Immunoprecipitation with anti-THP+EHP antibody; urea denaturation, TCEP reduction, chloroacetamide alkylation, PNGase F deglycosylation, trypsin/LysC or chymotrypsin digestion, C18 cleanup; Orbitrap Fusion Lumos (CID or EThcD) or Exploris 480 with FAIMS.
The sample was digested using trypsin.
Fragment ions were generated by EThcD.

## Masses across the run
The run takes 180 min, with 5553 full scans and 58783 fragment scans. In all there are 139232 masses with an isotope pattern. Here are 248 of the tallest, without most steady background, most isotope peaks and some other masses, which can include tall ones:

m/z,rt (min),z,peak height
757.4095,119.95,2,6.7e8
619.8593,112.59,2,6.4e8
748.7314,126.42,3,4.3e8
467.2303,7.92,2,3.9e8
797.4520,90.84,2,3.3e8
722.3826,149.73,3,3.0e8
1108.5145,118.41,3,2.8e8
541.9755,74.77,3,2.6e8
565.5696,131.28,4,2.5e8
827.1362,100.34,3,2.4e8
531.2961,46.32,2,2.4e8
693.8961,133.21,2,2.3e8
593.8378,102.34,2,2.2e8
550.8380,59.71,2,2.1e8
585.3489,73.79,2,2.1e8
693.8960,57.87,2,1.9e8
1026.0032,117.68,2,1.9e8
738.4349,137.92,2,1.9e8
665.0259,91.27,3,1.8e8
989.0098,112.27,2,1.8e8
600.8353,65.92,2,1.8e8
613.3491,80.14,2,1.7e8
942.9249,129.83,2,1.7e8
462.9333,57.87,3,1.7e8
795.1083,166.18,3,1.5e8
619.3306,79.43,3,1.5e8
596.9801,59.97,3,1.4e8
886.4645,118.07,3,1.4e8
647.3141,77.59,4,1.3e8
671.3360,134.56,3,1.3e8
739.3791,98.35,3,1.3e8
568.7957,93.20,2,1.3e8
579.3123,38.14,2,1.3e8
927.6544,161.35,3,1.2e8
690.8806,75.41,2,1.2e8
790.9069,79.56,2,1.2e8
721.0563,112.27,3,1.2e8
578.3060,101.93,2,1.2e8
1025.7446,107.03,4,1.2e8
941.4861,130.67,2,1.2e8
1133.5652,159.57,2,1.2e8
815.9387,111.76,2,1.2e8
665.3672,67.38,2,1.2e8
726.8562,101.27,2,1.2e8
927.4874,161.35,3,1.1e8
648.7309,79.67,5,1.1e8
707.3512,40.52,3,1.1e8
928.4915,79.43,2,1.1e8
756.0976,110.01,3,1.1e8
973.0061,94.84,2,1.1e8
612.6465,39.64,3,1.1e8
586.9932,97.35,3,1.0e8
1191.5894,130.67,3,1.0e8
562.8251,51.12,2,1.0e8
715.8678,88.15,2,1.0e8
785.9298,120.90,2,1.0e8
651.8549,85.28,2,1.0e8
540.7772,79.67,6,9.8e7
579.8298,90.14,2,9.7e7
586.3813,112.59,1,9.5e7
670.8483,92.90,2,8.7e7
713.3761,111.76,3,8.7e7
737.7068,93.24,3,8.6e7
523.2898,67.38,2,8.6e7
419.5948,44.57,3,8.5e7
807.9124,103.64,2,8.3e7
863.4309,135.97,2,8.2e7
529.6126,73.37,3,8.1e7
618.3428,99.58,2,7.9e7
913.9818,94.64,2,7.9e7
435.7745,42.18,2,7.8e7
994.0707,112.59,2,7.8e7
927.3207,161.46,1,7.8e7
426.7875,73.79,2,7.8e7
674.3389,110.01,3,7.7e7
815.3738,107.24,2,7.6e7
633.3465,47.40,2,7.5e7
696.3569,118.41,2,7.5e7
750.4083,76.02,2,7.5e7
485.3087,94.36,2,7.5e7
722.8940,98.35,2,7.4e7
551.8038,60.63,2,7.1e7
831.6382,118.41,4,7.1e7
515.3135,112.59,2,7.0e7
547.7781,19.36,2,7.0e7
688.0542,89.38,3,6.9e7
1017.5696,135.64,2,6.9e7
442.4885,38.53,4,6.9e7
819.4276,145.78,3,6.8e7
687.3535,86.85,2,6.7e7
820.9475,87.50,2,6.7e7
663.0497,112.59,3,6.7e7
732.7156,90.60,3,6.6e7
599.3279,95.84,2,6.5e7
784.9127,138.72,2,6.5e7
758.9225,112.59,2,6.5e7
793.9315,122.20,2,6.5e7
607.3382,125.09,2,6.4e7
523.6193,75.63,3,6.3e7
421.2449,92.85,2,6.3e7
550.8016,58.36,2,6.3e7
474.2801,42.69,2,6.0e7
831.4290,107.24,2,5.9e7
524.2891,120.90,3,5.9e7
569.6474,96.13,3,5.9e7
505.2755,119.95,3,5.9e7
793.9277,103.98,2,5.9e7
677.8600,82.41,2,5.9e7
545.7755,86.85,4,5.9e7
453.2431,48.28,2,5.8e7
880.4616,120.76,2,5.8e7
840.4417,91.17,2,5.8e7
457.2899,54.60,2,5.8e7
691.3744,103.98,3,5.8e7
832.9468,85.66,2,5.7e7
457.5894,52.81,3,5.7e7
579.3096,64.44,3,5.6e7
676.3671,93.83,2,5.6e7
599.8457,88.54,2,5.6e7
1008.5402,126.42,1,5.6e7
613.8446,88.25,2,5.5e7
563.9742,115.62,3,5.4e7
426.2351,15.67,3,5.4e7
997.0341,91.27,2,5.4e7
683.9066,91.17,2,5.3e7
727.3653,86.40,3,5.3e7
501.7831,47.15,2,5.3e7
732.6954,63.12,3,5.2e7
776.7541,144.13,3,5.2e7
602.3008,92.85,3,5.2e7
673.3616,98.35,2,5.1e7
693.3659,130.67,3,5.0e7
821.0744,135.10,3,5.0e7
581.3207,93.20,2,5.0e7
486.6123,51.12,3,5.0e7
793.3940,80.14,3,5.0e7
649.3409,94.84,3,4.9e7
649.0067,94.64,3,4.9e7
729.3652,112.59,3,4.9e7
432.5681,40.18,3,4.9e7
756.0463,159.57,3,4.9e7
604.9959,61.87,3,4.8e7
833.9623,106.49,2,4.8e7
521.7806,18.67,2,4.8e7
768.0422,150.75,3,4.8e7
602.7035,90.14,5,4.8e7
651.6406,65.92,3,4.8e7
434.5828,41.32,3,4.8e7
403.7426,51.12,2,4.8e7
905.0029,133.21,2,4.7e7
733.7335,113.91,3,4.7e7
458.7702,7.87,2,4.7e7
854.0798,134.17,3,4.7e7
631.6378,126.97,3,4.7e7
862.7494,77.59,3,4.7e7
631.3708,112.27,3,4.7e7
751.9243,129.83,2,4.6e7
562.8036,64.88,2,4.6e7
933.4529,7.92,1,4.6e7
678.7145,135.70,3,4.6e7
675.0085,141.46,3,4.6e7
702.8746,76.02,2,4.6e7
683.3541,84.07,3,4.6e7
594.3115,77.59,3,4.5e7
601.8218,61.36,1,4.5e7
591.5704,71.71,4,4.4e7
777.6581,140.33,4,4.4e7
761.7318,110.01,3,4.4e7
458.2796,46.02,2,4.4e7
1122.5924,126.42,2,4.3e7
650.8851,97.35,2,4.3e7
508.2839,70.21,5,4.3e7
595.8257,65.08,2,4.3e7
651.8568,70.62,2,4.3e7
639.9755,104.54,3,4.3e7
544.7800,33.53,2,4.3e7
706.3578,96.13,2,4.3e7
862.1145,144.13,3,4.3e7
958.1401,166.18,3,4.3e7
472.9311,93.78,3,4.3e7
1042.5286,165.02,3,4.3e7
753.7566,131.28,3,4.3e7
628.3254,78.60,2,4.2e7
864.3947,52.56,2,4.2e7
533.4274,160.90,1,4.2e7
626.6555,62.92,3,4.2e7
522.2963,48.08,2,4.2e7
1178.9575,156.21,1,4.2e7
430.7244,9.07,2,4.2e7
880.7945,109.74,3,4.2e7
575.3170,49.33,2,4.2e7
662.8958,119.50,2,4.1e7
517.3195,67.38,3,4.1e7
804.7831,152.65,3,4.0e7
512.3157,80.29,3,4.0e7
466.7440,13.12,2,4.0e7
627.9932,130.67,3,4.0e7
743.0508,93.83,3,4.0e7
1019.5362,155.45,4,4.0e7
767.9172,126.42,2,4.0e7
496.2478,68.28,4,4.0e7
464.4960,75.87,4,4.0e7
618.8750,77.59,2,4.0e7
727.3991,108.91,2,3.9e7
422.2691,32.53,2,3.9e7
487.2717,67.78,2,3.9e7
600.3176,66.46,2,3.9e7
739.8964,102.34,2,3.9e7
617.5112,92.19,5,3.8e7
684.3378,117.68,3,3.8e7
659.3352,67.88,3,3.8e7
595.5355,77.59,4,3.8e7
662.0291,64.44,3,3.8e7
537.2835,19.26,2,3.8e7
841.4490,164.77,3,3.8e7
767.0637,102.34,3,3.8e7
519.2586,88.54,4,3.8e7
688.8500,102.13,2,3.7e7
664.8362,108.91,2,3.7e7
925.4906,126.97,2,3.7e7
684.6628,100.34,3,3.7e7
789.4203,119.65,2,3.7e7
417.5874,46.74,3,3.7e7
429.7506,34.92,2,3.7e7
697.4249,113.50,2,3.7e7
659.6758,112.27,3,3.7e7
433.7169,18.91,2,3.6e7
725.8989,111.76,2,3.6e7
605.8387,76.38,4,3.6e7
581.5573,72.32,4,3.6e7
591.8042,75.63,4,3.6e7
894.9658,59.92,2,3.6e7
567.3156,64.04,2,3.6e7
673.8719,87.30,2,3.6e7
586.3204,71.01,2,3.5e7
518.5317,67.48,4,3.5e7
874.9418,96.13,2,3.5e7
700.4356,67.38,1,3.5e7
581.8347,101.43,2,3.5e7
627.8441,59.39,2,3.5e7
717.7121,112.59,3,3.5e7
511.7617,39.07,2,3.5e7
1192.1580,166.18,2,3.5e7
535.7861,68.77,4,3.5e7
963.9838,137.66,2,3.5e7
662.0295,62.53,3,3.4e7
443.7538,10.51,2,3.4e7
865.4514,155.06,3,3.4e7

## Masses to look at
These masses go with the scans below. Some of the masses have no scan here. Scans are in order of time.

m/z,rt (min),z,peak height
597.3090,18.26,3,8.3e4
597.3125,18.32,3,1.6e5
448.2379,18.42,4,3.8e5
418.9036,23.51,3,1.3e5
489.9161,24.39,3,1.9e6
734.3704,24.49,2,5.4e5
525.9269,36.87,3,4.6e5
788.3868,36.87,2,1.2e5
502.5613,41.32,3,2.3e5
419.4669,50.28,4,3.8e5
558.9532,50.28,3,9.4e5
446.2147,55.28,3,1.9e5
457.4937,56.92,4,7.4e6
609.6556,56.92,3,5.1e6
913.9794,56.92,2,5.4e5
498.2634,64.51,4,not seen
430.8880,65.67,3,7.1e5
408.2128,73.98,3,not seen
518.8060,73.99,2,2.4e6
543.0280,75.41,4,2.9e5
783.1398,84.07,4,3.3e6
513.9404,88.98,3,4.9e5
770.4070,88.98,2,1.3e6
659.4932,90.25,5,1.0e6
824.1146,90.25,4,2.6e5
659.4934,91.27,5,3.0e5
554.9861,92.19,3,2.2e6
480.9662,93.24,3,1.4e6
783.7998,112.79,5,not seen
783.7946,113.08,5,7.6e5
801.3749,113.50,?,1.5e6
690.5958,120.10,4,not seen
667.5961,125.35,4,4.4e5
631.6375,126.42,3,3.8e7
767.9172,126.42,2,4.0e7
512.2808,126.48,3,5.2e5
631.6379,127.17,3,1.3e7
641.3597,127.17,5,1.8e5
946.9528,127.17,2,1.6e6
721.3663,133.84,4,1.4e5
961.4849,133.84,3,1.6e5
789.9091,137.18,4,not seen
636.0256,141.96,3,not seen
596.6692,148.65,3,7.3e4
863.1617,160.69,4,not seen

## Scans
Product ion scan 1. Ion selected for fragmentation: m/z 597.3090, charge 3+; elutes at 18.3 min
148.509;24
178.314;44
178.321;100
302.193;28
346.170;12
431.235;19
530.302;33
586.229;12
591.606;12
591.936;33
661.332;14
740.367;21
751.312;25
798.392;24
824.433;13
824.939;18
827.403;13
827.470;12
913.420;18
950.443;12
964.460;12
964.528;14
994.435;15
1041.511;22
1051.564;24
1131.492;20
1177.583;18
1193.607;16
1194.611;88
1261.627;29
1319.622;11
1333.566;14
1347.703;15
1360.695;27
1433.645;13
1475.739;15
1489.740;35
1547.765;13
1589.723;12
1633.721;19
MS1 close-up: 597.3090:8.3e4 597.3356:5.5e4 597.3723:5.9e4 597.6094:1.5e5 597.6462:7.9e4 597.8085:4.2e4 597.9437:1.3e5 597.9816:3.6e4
Candidate peptides:
- RAGEVSPLHSAPQESKP	90%
Interpreted peaks: 302.193: c3 | 431.235: c4 | 530.302: c5 | 740.367: z7 | 827.403: z8 | 827.470: c8 | 964.460: z9 | 964.528: c9 | 1051.564: c10 | 1261.627: z12 | 1347.703: c13 | 1360.695: z13 | 1475.739: c14-H | 1489.740: z14 | 1547.765: z15+H

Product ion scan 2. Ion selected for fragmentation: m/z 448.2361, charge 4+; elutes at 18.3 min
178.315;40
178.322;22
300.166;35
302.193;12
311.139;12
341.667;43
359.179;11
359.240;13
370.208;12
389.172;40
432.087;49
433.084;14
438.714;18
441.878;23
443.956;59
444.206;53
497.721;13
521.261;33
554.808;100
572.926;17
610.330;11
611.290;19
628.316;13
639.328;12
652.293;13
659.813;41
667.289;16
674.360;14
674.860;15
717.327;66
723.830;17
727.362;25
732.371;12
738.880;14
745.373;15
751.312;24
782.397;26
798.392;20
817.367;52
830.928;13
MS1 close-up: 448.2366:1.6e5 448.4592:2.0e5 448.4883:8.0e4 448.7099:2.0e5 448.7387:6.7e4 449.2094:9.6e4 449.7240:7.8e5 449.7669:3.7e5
Candidate peptides:
- RAGEVSPLHSAPQESKP	90%
Interpreted peaks: 302.193: c3 | 610.330: c12^2 | 639.328: y12^2 | 674.360: c13^2 | 674.860: c13^2+i | 738.880: c14^2 | 745.373: z14^2 | 782.397: c15^2

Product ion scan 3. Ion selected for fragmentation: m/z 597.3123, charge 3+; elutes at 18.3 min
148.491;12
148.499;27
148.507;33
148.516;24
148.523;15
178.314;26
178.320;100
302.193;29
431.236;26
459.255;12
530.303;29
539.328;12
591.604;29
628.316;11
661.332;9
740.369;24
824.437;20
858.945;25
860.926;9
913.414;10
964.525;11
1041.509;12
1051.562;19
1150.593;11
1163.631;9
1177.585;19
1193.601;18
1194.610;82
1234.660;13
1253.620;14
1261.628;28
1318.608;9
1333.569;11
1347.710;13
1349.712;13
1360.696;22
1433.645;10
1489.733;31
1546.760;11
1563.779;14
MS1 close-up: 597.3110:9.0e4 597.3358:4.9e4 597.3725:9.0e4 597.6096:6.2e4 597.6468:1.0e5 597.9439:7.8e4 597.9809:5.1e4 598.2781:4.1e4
The same precursor as scan 1 and at about the same time. The peaks in common include scan 1's c5, c9, c10, c13, z7, z12, z13 and z14.
Candidate peptides:
- RAGEVSPLHSAPQESKP	90%
Interpreted peaks: 302.193: c3 | 431.236: c4 | 530.303: c5 | 740.369: z7 | 964.525: c9 | 1051.562: c10 | 1261.628: z12 | 1347.710: c13 | 1360.696: z13 | 1489.733: z14 | 1546.760: b15 | 1563.779: c15

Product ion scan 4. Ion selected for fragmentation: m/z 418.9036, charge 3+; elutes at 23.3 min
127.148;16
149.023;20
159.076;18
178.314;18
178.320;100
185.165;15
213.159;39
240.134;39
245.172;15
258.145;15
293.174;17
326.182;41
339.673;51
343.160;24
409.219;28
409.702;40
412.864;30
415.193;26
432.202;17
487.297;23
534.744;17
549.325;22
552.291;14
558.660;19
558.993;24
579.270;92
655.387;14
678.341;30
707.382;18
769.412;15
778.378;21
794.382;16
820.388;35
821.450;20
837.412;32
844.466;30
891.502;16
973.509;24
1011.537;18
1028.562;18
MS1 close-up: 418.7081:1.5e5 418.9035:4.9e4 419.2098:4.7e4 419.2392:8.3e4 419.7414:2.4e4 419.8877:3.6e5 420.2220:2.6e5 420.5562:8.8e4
Candidate peptides:
- RAELYGALHKP	90%
Interpreted peaks: 245.172: c2 | 487.297: c4 | 549.325: z5 | 707.382: c6 | 769.412: z7 | 891.502: c8 | 1011.537: b9 | 1028.562: c9
Probable co-eluting peptide: ASVFC[+57.0215]PR/2 at m/z 418.71, with 159.076: b2 | 258.145: b3 | 432.202: y3 | 579.270: y4 | 678.341: y5

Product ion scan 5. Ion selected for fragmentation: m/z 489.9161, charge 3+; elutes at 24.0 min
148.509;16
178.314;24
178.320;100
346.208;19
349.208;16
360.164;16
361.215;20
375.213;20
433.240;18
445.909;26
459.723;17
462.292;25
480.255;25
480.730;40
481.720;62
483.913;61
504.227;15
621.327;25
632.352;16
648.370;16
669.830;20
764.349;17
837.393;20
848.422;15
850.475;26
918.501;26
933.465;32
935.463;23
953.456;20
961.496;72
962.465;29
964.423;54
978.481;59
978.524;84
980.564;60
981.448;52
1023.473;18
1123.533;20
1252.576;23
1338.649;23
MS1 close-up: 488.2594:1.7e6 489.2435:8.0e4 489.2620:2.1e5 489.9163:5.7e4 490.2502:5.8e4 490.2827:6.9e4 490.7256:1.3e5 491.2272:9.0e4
Candidate peptides:
- AKESTSDTWITTK	99%
Interpreted peaks: 346.208: c3 | 349.208: y3 | 360.164: b7^2 | 375.213: y6^2 | 433.240: c4 | 462.292: y4 | 483.913: precursor-H2O^3 | 632.352: z5 | 648.370: y5 | 669.830: c12^2 | 837.393: c8 | 848.422: z7 | 933.465: y8-H2O | 935.463: z8 | 1023.473: c9 | 1123.533: z10 | 1252.576: z11 | 1338.649: c12

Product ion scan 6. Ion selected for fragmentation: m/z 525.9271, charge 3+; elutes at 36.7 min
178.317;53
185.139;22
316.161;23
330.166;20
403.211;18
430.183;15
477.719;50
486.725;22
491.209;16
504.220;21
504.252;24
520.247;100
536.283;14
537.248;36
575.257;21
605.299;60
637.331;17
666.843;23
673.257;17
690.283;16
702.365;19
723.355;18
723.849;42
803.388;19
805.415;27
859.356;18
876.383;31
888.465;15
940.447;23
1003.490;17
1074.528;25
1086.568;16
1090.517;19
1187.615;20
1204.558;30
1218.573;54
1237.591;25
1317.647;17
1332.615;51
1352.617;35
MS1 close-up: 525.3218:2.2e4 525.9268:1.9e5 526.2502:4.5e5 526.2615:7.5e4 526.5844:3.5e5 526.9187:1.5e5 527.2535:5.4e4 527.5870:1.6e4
Candidate peptides:
- NEETLQAHTYLEK	99%
Interpreted peaks: 491.209: c4 | 504.220: b9-NH3^2 | 520.247: precursor-NH3^3 | 536.283: z4 | 637.331: z5 | 666.843: y11^2 | 723.355: z12^2 | 723.849: c12^2 | 803.388: c7 | 940.447: c8 | 1086.568: z9 | 1187.615: z10 | 1204.558: c10 | 1317.647: c11
Probable co-eluting peptide: HADYADVSLTQNSR/3 at m/z 526.25, with 504.252: y4 | 605.299: y5 | 673.257: b6 | 805.415: y7 | 859.356: b8

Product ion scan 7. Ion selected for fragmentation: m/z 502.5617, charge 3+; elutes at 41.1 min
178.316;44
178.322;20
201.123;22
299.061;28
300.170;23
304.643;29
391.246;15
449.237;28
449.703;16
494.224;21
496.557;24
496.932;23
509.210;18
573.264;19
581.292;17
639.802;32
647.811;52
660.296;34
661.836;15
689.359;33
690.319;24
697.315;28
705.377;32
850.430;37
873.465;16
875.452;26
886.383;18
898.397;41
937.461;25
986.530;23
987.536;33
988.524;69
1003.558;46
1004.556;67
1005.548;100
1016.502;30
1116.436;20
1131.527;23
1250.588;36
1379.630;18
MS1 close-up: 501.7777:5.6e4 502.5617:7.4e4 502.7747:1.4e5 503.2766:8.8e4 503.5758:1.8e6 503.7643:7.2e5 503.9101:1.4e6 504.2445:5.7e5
Candidate peptides:
- HDGQAVTC[+57.0215]DDFIK	90%
Interpreted peaks: 304.643: b6^2 | 391.246: z3 | 449.703: y7^2 | 496.557: precursor-H2O^3 | 509.210: b5 | 886.383: c8 | 898.397: y7 | 1116.436: c10

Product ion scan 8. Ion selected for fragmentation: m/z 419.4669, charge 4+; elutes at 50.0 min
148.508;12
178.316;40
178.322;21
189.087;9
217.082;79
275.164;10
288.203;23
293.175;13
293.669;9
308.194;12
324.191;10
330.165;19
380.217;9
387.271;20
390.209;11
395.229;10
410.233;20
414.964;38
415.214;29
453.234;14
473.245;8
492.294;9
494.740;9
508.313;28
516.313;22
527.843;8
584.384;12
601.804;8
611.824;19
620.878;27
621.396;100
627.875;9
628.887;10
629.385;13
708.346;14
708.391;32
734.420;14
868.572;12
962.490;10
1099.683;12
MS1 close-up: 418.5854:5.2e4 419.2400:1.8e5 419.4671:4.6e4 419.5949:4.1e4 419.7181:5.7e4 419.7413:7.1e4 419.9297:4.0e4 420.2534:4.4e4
Candidate peptides:
- SRTQLTEEIFDHAK	90%
Interpreted peaks: 293.669: b5^2 | 330.165: y8^3 | 414.964: precursor-H2O^4 | 415.214: precursor-NH3^4 | 473.245: b4 | 494.740: y8^2 | 601.804: y10^2 | 611.824: c10^2 | 708.346: z12^2 | 962.490: c8

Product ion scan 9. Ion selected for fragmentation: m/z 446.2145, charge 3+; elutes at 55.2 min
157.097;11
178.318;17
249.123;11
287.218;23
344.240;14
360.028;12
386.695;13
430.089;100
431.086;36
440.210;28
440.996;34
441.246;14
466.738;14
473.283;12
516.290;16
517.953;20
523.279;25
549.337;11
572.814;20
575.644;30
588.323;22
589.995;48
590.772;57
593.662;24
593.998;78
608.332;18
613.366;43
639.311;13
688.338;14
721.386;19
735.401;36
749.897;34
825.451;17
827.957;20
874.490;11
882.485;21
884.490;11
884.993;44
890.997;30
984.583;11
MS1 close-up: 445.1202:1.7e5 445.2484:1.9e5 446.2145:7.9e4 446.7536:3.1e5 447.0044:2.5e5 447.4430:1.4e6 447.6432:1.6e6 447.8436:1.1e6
Candidate peptides:
- GVTAEDFTGFHR	60%
- something else	40%
Interpreted peaks: 157.097: b2 | 440.210: y7^2 | 590.772: y10^2

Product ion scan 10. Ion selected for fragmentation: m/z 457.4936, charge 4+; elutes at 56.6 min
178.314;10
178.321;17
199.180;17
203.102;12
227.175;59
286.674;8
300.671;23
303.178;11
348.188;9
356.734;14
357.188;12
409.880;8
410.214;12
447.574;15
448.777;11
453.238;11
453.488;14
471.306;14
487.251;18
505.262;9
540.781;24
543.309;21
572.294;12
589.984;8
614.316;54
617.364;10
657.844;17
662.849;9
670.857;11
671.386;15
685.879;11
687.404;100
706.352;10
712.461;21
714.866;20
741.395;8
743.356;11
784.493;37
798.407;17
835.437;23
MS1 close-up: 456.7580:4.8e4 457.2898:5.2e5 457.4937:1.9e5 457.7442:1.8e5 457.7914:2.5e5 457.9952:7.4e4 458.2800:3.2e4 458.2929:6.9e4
Candidate peptides:
- SKDGVLFALHDNNLQR	99%
Interpreted peaks: 300.671: b6^2 | 303.178: y2 | 348.188: c3 | 409.880: y10^3 | 447.574: y11^3 | 453.238: precursor-NH3^4 | 453.488: precursor-NH3^4+i | 487.251: b5 | 505.262: y8^2 | 540.781: y9^2 | 543.309: c10^2 | 614.316: y10^2 | 617.364: c6 | 657.844: c12^2 | 662.849: z11^2 | 670.857: y11^2 | 706.352: b13^2 | 714.866: c13^2 | 743.356: z6 | 798.407: z14^2 | 835.437: c15^2

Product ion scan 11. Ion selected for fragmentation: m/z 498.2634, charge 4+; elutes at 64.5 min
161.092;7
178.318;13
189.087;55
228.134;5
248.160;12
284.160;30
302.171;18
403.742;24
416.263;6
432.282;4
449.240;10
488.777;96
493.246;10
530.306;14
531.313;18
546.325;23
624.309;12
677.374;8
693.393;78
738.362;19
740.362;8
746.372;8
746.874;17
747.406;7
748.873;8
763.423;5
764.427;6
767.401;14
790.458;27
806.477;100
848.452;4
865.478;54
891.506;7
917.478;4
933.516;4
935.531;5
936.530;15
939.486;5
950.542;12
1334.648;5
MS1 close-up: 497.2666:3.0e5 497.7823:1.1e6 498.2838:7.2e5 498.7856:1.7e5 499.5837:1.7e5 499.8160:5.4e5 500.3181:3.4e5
Candidate peptides: none found
Seems to contain ions of: STLFNALTK/2 at m/z 497.78, with 189.087: b2 | 248.160: y2 | 302.171: b3 | 432.282: y4 | 449.240: b4 | 546.325: y5 | 693.393: y6 | 747.406: b7 | 806.477: y7 | 848.452: b8

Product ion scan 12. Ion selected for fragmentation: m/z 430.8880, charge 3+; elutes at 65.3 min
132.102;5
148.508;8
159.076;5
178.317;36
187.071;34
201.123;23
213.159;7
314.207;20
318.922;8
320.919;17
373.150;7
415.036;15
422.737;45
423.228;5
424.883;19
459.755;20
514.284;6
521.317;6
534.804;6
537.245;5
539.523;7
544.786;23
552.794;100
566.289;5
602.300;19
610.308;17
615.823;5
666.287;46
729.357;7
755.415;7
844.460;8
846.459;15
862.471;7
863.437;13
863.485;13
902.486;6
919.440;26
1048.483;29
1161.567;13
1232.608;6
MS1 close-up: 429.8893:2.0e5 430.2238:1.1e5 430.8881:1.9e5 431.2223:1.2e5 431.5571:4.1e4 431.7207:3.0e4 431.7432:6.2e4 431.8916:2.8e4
Candidate peptides:
- ADWFERPELK	99%
Interpreted peaks: 159.076: a2 | 187.071: b2 | 373.150: b3 | 424.883: precursor-H2O^3 | 459.755: y7^2 | 537.245: c4 | 544.786: z8^2 | 552.794: y8^2 | 602.300: z9^2 | 610.308: y9^2 | 666.287: c5 | 755.415: z6 | 902.486: z7 | 919.440: c7 | 1048.483: c8 | 1161.567: c9

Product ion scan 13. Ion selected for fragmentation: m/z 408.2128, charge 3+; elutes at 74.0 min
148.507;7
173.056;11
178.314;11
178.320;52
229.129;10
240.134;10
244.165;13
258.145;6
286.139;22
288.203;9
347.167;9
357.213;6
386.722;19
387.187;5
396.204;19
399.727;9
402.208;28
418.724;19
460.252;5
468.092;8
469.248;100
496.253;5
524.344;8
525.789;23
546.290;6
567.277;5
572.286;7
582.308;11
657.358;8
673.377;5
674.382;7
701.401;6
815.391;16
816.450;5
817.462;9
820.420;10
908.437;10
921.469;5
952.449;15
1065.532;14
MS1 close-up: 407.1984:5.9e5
Candidate peptides:
- DGLTYTFHLR	99%
Interpreted peaks: 173.056: b2 | 258.145: a3 | 286.139: b3 | 288.203: y2 | 387.187: b4 | 402.208: precursor-H2O^3 | 418.724: y6^2 | 469.248: y7^2 | 525.789: y8^2 | 546.290: z9^2 | 567.277: c5 | 657.358: z5 | 673.377: y5 | 815.391: c7 | 820.420: z6 | 921.469: z7 | 952.449: c8 | 1065.532: c9

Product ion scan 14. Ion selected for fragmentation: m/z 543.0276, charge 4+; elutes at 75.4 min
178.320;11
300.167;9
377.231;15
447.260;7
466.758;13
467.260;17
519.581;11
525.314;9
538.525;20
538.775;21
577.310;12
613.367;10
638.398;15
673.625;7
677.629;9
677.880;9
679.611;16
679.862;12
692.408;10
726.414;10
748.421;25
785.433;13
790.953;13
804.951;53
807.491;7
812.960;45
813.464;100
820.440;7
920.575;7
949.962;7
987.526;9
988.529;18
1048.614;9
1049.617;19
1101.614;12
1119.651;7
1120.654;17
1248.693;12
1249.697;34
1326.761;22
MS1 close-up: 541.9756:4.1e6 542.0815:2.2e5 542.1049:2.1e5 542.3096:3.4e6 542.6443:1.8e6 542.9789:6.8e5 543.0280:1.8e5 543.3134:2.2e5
Candidate peptides:
- HNPLSHPGGLEVC[+57.0215]GTPIDLR	60%
- something else	40%
Interpreted peaks: 519.581: b15^3 | 538.525: precursor-H2O^4 | 538.775: precursor-NH3^4 | 613.367: y5 | 949.962: c18^2

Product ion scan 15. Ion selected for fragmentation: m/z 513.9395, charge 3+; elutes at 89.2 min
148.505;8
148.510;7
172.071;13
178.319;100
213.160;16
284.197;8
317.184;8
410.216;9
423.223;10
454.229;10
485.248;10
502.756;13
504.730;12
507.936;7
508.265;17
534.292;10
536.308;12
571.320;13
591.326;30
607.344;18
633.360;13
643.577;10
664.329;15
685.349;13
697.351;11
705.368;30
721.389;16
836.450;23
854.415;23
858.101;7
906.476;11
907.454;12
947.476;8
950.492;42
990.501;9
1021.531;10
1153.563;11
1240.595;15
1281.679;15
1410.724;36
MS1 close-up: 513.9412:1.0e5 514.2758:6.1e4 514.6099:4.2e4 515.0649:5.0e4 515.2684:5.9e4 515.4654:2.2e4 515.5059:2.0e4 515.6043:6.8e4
Candidate peptides:
- VIASYVGENALFEK	99%
Interpreted peaks: 213.160: b2 | 284.197: b3 | 423.223: y3 | 454.229: y8^2 | 507.936: precursor-H2O^3 | 508.265: precursor-NH3^3 | 534.292: b5 | 536.308: y4 | 591.326: z5 | 607.344: y5 | 633.360: b6 | 664.329: y12^2 | 705.368: z6 | 721.389: y6 | 836.450: c8 | 907.454: y8 | 950.492: c9 | 990.501: z9 | 1021.531: c10 | 1153.563: z10 | 1240.595: z11 | 1281.679: c12 | 1410.724: c13

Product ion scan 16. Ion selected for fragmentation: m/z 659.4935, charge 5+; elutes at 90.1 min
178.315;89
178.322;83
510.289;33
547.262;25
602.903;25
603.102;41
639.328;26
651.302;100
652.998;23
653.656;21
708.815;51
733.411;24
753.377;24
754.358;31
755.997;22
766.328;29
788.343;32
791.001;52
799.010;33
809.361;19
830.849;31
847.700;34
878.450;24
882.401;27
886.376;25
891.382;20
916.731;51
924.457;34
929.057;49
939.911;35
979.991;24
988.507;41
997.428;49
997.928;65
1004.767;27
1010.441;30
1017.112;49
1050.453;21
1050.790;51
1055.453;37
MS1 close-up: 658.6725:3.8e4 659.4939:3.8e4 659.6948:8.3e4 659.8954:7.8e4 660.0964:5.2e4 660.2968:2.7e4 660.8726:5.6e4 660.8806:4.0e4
Candidate peptides:
- GAHAREDFEDRDDENWLC[+57.0215]HTLYFPGDK	99%
Interpreted peaks: 510.289: c5 | 547.262: z5 | 639.328: c6 | 651.302: c11^2 | 708.815: c12^2 | 754.358: c7 | 766.328: c13^2 | 791.001: c19^3 | 830.849: c14^2 | 847.700: z20^3 | 882.401: z14^2 | 891.382: y21^3 | 916.731: c22^3 | 924.457: z8 | 929.057: z22^3 | 939.911: z15^2 | 997.428: z16^2 | 997.928: z16^2+i | 1004.767: z24^3 | 1017.112: c25^3 | 1050.453: z25^3 | 1050.790: z25^3+i | 1055.453: c26^3

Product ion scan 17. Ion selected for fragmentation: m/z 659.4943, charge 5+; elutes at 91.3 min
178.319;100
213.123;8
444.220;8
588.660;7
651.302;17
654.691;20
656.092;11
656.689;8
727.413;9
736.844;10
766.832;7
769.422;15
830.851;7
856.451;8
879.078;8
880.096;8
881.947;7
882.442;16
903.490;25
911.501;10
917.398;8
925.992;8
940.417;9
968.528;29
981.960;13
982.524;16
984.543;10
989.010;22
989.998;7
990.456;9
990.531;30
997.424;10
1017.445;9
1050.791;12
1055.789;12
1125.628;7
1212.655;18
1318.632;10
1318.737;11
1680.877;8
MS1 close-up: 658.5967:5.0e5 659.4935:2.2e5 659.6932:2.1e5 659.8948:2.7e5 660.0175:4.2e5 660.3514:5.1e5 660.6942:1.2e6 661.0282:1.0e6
Same precursor as scan 16. Recurring here: that scan's c11^2, c14^2 and z16^2.
Candidate peptides:
- GAHAREDFEDRDDENWLC[+57.0215]HTLYFPGDK	60%
- something else	40%
Interpreted peaks: 651.302: c11^2 | 656.092: precursor-NH3^5 | 830.851: c14^2 | 997.424: z16^2 | 1055.789: y25^3

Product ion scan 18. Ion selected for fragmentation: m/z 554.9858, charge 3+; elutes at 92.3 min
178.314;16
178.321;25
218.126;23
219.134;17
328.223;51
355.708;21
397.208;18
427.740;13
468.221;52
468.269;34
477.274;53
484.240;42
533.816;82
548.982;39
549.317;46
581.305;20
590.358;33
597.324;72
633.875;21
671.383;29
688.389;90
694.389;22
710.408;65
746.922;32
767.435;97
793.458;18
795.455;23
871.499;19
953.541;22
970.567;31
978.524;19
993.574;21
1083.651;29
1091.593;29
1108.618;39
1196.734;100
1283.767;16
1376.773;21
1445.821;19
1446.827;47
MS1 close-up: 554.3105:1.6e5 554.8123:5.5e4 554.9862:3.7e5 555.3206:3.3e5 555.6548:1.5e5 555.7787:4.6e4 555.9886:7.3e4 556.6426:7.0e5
Candidate peptides:
- GLTRPELSVLISYSK	99%
Interpreted peaks: 218.126: z2 | 219.134: z2+H | 355.708: y6^2 | 397.208: y3 | 427.740: b8^2 | 468.221: z4 | 468.269: b9-H2O^2 | 477.274: b9^2 | 484.240: y4 | 533.816: b10^2 | 548.982: precursor-H2O^3 | 549.317: precursor-H2O^3+i | 581.305: z5 | 590.358: b11^2 | 597.324: y5 | 633.875: b12^2 | 671.383: c6 | 688.389: z12^2 | 694.389: z6 | 710.408: y6 | 746.922: y13^2 | 767.435: b7 | 793.458: z7 | 795.455: z14^2 | 871.499: c8 | 953.541: b9 | 970.567: c9 | 993.574: z9 | 1083.651: c10 | 1196.734: c11 | 1283.767: c12 | 1376.773: z12+H | 1445.821: c13-H | 1446.827: c13

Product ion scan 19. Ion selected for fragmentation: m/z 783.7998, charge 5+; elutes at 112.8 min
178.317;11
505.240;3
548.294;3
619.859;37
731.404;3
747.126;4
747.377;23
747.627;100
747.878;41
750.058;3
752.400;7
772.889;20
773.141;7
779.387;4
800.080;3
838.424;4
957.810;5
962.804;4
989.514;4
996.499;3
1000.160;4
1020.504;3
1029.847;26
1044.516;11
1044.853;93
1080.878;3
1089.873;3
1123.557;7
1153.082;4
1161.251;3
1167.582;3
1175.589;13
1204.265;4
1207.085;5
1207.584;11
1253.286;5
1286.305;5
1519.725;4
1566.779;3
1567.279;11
Candidate peptides:
- YRGPGELQAGATWDDC[+57.0215]LPTPPLRPGYRPQTLEFR	90%
Interpreted peaks: 548.294: c5 | 752.400: z12^2 | 989.514: c9 | 1000.160: z26^3 | 1089.873: c29^3 | 1123.557: c30^3 | 1161.251: c31^3 | 1204.265: c32^3 | 1207.085: c22^2 | 1207.584: c22^2+i | 1253.286: c33^3 | 1519.725: c14

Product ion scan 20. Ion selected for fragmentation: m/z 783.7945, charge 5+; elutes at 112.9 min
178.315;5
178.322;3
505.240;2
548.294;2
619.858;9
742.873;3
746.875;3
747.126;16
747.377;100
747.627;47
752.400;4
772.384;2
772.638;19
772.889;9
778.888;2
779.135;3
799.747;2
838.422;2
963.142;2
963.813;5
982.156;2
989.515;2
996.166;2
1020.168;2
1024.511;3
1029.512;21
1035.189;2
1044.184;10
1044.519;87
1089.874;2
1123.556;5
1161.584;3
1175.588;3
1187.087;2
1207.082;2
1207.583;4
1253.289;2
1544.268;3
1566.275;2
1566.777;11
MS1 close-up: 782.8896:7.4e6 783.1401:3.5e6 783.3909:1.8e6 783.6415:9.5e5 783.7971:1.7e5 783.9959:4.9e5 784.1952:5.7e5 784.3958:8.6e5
Same precursor as scan 19 and at about the same time. Recurring here: that scan's c5, c9, c22^2, c29^3, c30^3, c33^3 and z12^2.
Candidate peptides:
- YRGPGELQAGATWDDC[+57.0215]LPTPPLRPGYRPQTLEFR	60%
- something else	40%
Interpreted peaks: 548.294: c5 | 752.400: z12^2 | 799.747: z20^3 | 989.515: c9 | 1029.512: b10 | 1089.874: c29^3 | 1123.556: c30^3 | 1207.082: c22^2 | 1207.583: c22^2+i | 1253.289: c33^3

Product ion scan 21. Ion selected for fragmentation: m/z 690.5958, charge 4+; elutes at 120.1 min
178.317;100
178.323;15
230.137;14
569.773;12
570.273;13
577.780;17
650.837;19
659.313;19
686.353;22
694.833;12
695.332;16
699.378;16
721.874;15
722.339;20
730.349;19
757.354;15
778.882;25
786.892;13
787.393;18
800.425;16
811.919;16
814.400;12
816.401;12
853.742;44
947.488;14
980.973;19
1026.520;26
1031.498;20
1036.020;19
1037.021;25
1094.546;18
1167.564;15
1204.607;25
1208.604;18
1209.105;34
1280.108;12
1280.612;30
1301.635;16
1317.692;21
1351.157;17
Candidate peptides:
- IAEPDRTWFALAAYNVGTGHLDDAR	98%
Interpreted peaks: 230.137: z2 | 569.773: z11^2 | 570.273: z11^2+i | 577.780: y11^2 | 650.837: b11^2 | 659.313: y12^2 | 686.353: b12^2 | 694.833: y13^2 | 695.332: y13^2+i | 699.378: c6 | 721.874: b13^2 | 722.339: z14^2 | 730.349: y14^2 | 778.882: z15^2 | 786.892: y15^2 | 787.393: y15^2+i | 800.425: c7 | 811.919: c14^2 | 814.400: z16^2 | 853.742: z23^3 | 980.973: z18^2 | 1031.498: z19^2 | 1094.546: c20^2 | 1204.607: c10 | 1208.604: c22^2 | 1209.105: c22^2+i | 1280.108: z23^2 | 1280.612: z23^2+i | 1301.635: c24^2 | 1317.692: c11

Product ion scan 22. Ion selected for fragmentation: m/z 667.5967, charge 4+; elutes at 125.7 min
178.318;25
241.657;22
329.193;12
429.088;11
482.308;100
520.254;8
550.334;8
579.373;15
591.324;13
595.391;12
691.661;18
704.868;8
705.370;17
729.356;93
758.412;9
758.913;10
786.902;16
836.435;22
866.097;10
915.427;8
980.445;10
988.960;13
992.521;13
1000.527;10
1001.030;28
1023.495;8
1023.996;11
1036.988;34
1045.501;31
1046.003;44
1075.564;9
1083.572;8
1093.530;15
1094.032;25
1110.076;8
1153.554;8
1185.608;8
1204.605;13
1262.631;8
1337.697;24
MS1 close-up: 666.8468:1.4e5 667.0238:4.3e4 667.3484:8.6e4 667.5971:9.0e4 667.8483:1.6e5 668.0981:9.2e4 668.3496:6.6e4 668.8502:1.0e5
Candidate peptides:
- KDVC[+57.0215]YLEIDAPQGHDAFLIPIPR	90%
Interpreted peaks: 241.657: y4^2 | 482.308: y4 | 520.254: c4 | 579.373: z5 | 595.391: y5 | 691.661: b18^3 | 729.356: b19^3 | 758.412: z14^2 | 758.913: z14^2+i | 915.427: c16^2 | 980.445: b17^2 | 988.960: c17^2 | 1036.988: b18^2 | 1045.501: c18^2 | 1046.003: c18^2+i | 1093.530: b19^2 | 1094.032: b19^2+i | 1153.554: c9 | 1204.605: z21^2

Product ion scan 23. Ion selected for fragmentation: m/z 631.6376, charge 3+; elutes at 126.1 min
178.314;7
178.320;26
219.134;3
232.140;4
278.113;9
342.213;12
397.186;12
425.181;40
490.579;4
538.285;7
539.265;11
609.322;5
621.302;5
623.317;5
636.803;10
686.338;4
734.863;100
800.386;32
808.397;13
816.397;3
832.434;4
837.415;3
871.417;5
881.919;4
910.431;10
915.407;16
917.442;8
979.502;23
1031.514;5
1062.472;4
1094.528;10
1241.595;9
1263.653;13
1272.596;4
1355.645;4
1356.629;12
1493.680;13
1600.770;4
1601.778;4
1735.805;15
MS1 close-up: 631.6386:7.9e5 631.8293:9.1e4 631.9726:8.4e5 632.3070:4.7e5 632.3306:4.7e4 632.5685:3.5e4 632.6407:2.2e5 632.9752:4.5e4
Candidate peptides:
- GGYFPVPPFDFDHEIR	99%
Interpreted peaks: 278.113: b3 | 397.186: a4 | 425.181: b4 | 538.285: z4 | 539.265: c5 | 621.302: b6 | 636.803: y10^2 | 686.338: y11^2 | 734.863: y12^2 | 800.386: z6 | 808.397: y13^2 | 816.397: y6 | 832.434: c8 | 881.919: z14^2 | 910.431: z15^2 | 915.407: z7 | 979.502: c9 | 1062.472: z8 | 1094.528: c10 | 1241.595: c11 | 1272.596: y10 | 1355.645: z11 | 1356.629: c12 | 1493.680: c13 | 1600.770: z13+H | 1601.778: z13+H+i | 1735.805: c15

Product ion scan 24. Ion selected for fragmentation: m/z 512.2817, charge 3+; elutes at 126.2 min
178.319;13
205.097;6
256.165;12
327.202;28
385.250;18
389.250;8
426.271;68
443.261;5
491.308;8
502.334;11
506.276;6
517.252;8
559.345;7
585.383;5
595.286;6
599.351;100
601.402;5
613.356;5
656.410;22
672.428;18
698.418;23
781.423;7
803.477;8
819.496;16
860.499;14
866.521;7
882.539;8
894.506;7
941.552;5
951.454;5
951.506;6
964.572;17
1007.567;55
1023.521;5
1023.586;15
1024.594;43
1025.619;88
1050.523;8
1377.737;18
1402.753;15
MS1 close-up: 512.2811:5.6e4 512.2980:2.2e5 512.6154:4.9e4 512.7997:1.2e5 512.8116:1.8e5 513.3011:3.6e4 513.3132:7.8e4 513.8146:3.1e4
Candidate peptides:
- WLYDSTPAVLTLR	90%
- WIYDSTPAVLTLR	10%
Mass alone cannot separate the I and L versions.
Interpreted peaks (first sequence): 385.250: y7^2 | 389.250: y3 | 502.334: y4 | 506.276: precursor-H2O^3 | 585.383: z5 | 595.286: c4 | 601.402: y5 | 941.552: z9 | 951.454: c8 | 1050.523: c9 | 1377.737: c12

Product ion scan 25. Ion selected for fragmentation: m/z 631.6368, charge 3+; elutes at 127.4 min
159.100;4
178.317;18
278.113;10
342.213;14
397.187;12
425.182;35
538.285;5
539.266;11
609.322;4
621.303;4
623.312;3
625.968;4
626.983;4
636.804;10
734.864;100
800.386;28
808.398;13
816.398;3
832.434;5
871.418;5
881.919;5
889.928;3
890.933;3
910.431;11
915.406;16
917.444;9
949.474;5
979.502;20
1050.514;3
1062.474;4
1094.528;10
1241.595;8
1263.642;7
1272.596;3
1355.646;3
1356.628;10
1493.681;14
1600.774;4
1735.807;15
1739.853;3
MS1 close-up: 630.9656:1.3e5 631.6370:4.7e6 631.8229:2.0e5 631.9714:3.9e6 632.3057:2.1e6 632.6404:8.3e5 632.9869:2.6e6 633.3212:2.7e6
Same precursor as scan 23. Recurring here: that scan's y13^2, z4, z6, z7, z8, z11, z14^2 and z15^2.
Candidate peptides:
- GGYFPVPPFDFDHEIR	99%
Interpreted peaks: 159.100: z1 | 278.113: b3 | 397.187: a4 | 425.182: b4 | 538.285: z4 | 539.266: y13^3 | 621.303: b6 | 636.804: y10^2 | 734.864: y12^2 | 800.386: z6 | 808.398: y13^2 | 816.398: y6 | 832.434: c8 | 881.919: z14^2 | 889.928: y14^2 | 910.431: z15^2 | 915.406: z7 | 979.502: c9 | 1062.474: z8 | 1094.528: c10 | 1241.595: c11 | 1272.596: y10 | 1355.646: z11 | 1356.628: c12 | 1493.681: c13 | 1600.774: z13+H | 1735.807: c15

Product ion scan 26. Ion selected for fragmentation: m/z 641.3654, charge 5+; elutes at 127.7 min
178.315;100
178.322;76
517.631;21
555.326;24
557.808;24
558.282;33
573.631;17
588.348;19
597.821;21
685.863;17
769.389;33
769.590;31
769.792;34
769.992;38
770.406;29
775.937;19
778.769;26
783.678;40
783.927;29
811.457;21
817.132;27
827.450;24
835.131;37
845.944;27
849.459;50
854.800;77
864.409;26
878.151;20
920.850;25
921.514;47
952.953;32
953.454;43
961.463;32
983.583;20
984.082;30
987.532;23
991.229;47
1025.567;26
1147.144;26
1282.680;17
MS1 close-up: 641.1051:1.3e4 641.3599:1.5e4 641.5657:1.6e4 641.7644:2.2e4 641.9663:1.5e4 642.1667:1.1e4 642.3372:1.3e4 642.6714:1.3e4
Candidate peptides: unknown

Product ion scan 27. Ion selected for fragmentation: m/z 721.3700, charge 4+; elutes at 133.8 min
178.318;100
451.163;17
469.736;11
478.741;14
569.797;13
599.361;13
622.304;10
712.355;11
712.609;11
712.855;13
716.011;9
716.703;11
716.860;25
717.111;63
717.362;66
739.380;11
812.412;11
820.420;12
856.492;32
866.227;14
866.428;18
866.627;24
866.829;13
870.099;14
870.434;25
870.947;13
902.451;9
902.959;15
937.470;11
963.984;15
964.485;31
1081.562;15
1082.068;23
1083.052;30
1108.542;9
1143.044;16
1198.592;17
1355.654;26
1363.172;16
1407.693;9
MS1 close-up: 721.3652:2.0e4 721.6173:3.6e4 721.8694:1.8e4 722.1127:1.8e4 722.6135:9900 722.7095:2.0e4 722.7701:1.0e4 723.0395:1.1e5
Candidate peptides:
- RQPISTGSEWTFELIQAYDREISR	90%
Interpreted peaks: 469.736: y7^2 | 478.741: b9^2 | 599.361: c5 | 622.304: b11^2 | 716.860: precursor-H2O^4 | 717.111: precursor-NH3^4 | 717.362: precursor-NH3^4+i | 812.412: z13^2 | 820.420: y13^2 | 870.947: y14^2 | 937.470: b16^2 | 963.984: y15^2 | 964.485: y15^2+i | 1143.044: z19^2 | 1198.592: c20^2 | 1355.654: z23^2 | 1363.172: c23^2 | 1407.693: c12

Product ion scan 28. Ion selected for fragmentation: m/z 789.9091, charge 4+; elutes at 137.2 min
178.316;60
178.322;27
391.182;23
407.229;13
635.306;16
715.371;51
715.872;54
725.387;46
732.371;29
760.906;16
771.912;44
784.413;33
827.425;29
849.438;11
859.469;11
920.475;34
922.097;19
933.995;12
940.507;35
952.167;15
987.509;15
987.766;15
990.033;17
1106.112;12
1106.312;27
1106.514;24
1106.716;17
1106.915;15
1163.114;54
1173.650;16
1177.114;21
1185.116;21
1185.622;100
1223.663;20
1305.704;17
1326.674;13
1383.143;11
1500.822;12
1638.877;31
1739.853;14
Candidate peptides:
- TGEDEYKTLNLADASLSDTQLIAAIAAHPK	60%
- something else	40%
Interpreted peaks: 1223.663: z24^2
Probable co-eluting peptide: GLTGEQGAIIPQANVATLMLDEK/3 at m/z 790.42, with 391.182: y3 | 635.306: y5 | 827.425: b9 | 849.438: y7 | 920.475: y8 | 940.507: b10

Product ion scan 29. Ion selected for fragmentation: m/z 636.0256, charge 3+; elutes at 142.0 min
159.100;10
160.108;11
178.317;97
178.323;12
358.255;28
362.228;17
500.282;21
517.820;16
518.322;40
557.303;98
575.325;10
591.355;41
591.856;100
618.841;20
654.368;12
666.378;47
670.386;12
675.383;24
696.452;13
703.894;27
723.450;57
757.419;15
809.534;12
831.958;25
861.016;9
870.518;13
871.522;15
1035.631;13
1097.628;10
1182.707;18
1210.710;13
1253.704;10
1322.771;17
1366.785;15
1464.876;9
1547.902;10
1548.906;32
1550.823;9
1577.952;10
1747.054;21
Candidate peptides:
- GGLLALTHALAMSLGPEVR	90%
Interpreted peaks: 159.100: z1 | 500.282: y4 | 518.322: c11^2 | 557.303: y5 | 575.325: b12^2 | 618.841: b13^2 | 654.368: z6 | 666.378: b14-H2O^2 | 670.386: y6 | 675.383: b14^2 | 703.894: b15^2 | 757.419: y7 | 831.958: z16^2 | 1035.631: c11 | 1253.704: c13 | 1366.785: c14

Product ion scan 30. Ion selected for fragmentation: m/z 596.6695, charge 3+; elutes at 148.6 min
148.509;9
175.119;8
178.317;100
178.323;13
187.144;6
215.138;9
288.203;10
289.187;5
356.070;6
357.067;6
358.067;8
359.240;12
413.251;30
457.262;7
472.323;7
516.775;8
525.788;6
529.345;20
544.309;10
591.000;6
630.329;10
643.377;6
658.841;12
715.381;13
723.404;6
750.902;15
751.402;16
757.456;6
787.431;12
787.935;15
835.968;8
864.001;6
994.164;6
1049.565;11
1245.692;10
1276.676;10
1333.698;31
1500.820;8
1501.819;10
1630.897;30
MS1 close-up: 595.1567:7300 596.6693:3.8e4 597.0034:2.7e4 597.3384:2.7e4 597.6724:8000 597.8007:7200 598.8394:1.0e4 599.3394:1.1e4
Candidate peptides:
- TIGAPSVIYEDLGLALR	99%
Interpreted peaks: 175.119: y1 | 187.144: a2 | 215.138: b2 | 288.203: y2 | 289.187: c3 | 359.240: y3 | 472.323: y4 | 516.775: y9-NH3^2 | 529.345: y5 | 544.309: c6 | 643.377: c7 | 723.404: y13^2 | 757.456: y7 | 787.431: y15^2 | 787.935: y15^2+i | 835.968: z16^2 | 1049.565: y9 | 1245.692: z11 | 1276.676: c12 | 1333.698: c13 | 1501.819: z14+H | 1630.897: c16

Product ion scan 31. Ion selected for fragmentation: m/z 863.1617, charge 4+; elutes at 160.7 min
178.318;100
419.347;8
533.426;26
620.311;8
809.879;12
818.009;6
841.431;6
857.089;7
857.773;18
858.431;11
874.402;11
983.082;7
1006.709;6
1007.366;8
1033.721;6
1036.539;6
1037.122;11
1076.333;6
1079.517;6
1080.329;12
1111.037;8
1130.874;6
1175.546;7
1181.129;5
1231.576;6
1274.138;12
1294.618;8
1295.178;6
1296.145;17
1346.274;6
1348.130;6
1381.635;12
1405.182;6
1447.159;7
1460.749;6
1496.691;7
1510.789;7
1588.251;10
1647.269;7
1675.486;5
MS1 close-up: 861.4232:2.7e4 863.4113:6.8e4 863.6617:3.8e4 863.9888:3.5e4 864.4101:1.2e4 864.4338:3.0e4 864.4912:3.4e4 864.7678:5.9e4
Candidate peptides:
- VC[+57.0215]QPGSLEVDELM[+15.9949]LVEEYSHLYHMVSNVR	90%
Interpreted peaks: 620.311: z10^2 | 809.879: z13^2 | 874.402: z14^2 | 1381.635: c23^2 | 1447.159: c24^2 | 1496.691: c25^2

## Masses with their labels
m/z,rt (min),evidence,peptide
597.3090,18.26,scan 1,RAGEVSPLHSAPQESKP
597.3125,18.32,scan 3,RAGEVSPLHSAPQESKP
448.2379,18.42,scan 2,RAGEVSPLHSAPQESKP
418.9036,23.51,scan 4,RAELYGALHKP
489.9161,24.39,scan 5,AKESTSDTWITTK
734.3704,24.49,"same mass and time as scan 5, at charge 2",AKESTSDTWITTK
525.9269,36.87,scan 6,NEETLQAHTYLEK
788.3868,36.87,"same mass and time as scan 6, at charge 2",NEETLQAHTYLEK
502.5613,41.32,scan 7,HDGQAVTC[+57.0215]DDFIK
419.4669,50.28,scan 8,SRTQLTEEIFDHAK
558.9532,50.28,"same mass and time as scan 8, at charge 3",SRTQLTEEIFDHAK
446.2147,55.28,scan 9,GVTAEDFTGFHR (uncertain)
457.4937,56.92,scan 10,SKDGVLFALHDNNLQR
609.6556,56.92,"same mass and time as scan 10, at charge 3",SKDGVLFALHDNNLQR
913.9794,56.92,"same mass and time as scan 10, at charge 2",SKDGVLFALHDNNLQR
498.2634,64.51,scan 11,unknown
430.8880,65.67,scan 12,ADWFERPELK
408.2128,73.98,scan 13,DGLTYTFHLR
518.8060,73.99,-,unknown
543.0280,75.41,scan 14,HNPLSHPGGLEVC[+57.0215]GTPIDLR (uncertain)
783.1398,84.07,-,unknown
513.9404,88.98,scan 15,VIASYVGENALFEK
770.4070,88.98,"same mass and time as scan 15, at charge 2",VIASYVGENALFEK
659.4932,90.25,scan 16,GAHAREDFEDRDDENWLC[+57.0215]HTLYFPGDK
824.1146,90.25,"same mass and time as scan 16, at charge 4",GAHAREDFEDRDDENWLC[+57.0215]HTLYFPGDK
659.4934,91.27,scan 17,GAHAREDFEDRDDENWLC[+57.0215]HTLYFPGDK (uncertain)
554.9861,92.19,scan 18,GLTRPELSVLISYSK
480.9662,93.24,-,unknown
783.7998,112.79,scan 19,YRGPGELQAGATWDDC[+57.0215]LPTPPLRPGYRPQTLEFR
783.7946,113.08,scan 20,YRGPGELQAGATWDDC[+57.0215]LPTPPLRPGYRPQTLEFR (uncertain)
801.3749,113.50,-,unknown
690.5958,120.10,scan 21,IAEPDRTWFALAAYNVGTGHLDDAR
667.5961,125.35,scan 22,KDVC[+57.0215]YLEIDAPQGHDAFLIPIPR
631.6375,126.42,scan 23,GGYFPVPPFDFDHEIR
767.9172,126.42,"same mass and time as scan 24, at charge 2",WLYDSTPAVLTLR
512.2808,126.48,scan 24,WLYDSTPAVLTLR
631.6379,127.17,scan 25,GGYFPVPPFDFDHEIR
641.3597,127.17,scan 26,unknown
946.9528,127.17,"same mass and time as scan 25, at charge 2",GGYFPVPPFDFDHEIR
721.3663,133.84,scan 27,RQPISTGSEWTFELIQAYDREISR
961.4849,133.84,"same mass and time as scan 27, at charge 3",RQPISTGSEWTFELIQAYDREISR
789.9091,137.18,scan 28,TGEDEYKTLNLADASLSDTQLIAAIAAHPK (uncertain)
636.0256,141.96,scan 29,GGLLALTHALAMSLGPEVR
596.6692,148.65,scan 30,TIGAPSVIYEDLGLALR
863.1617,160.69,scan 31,VC[+57.0215]QPGSLEVDELM[+15.9949]LVEEYSHLYHMVSNVR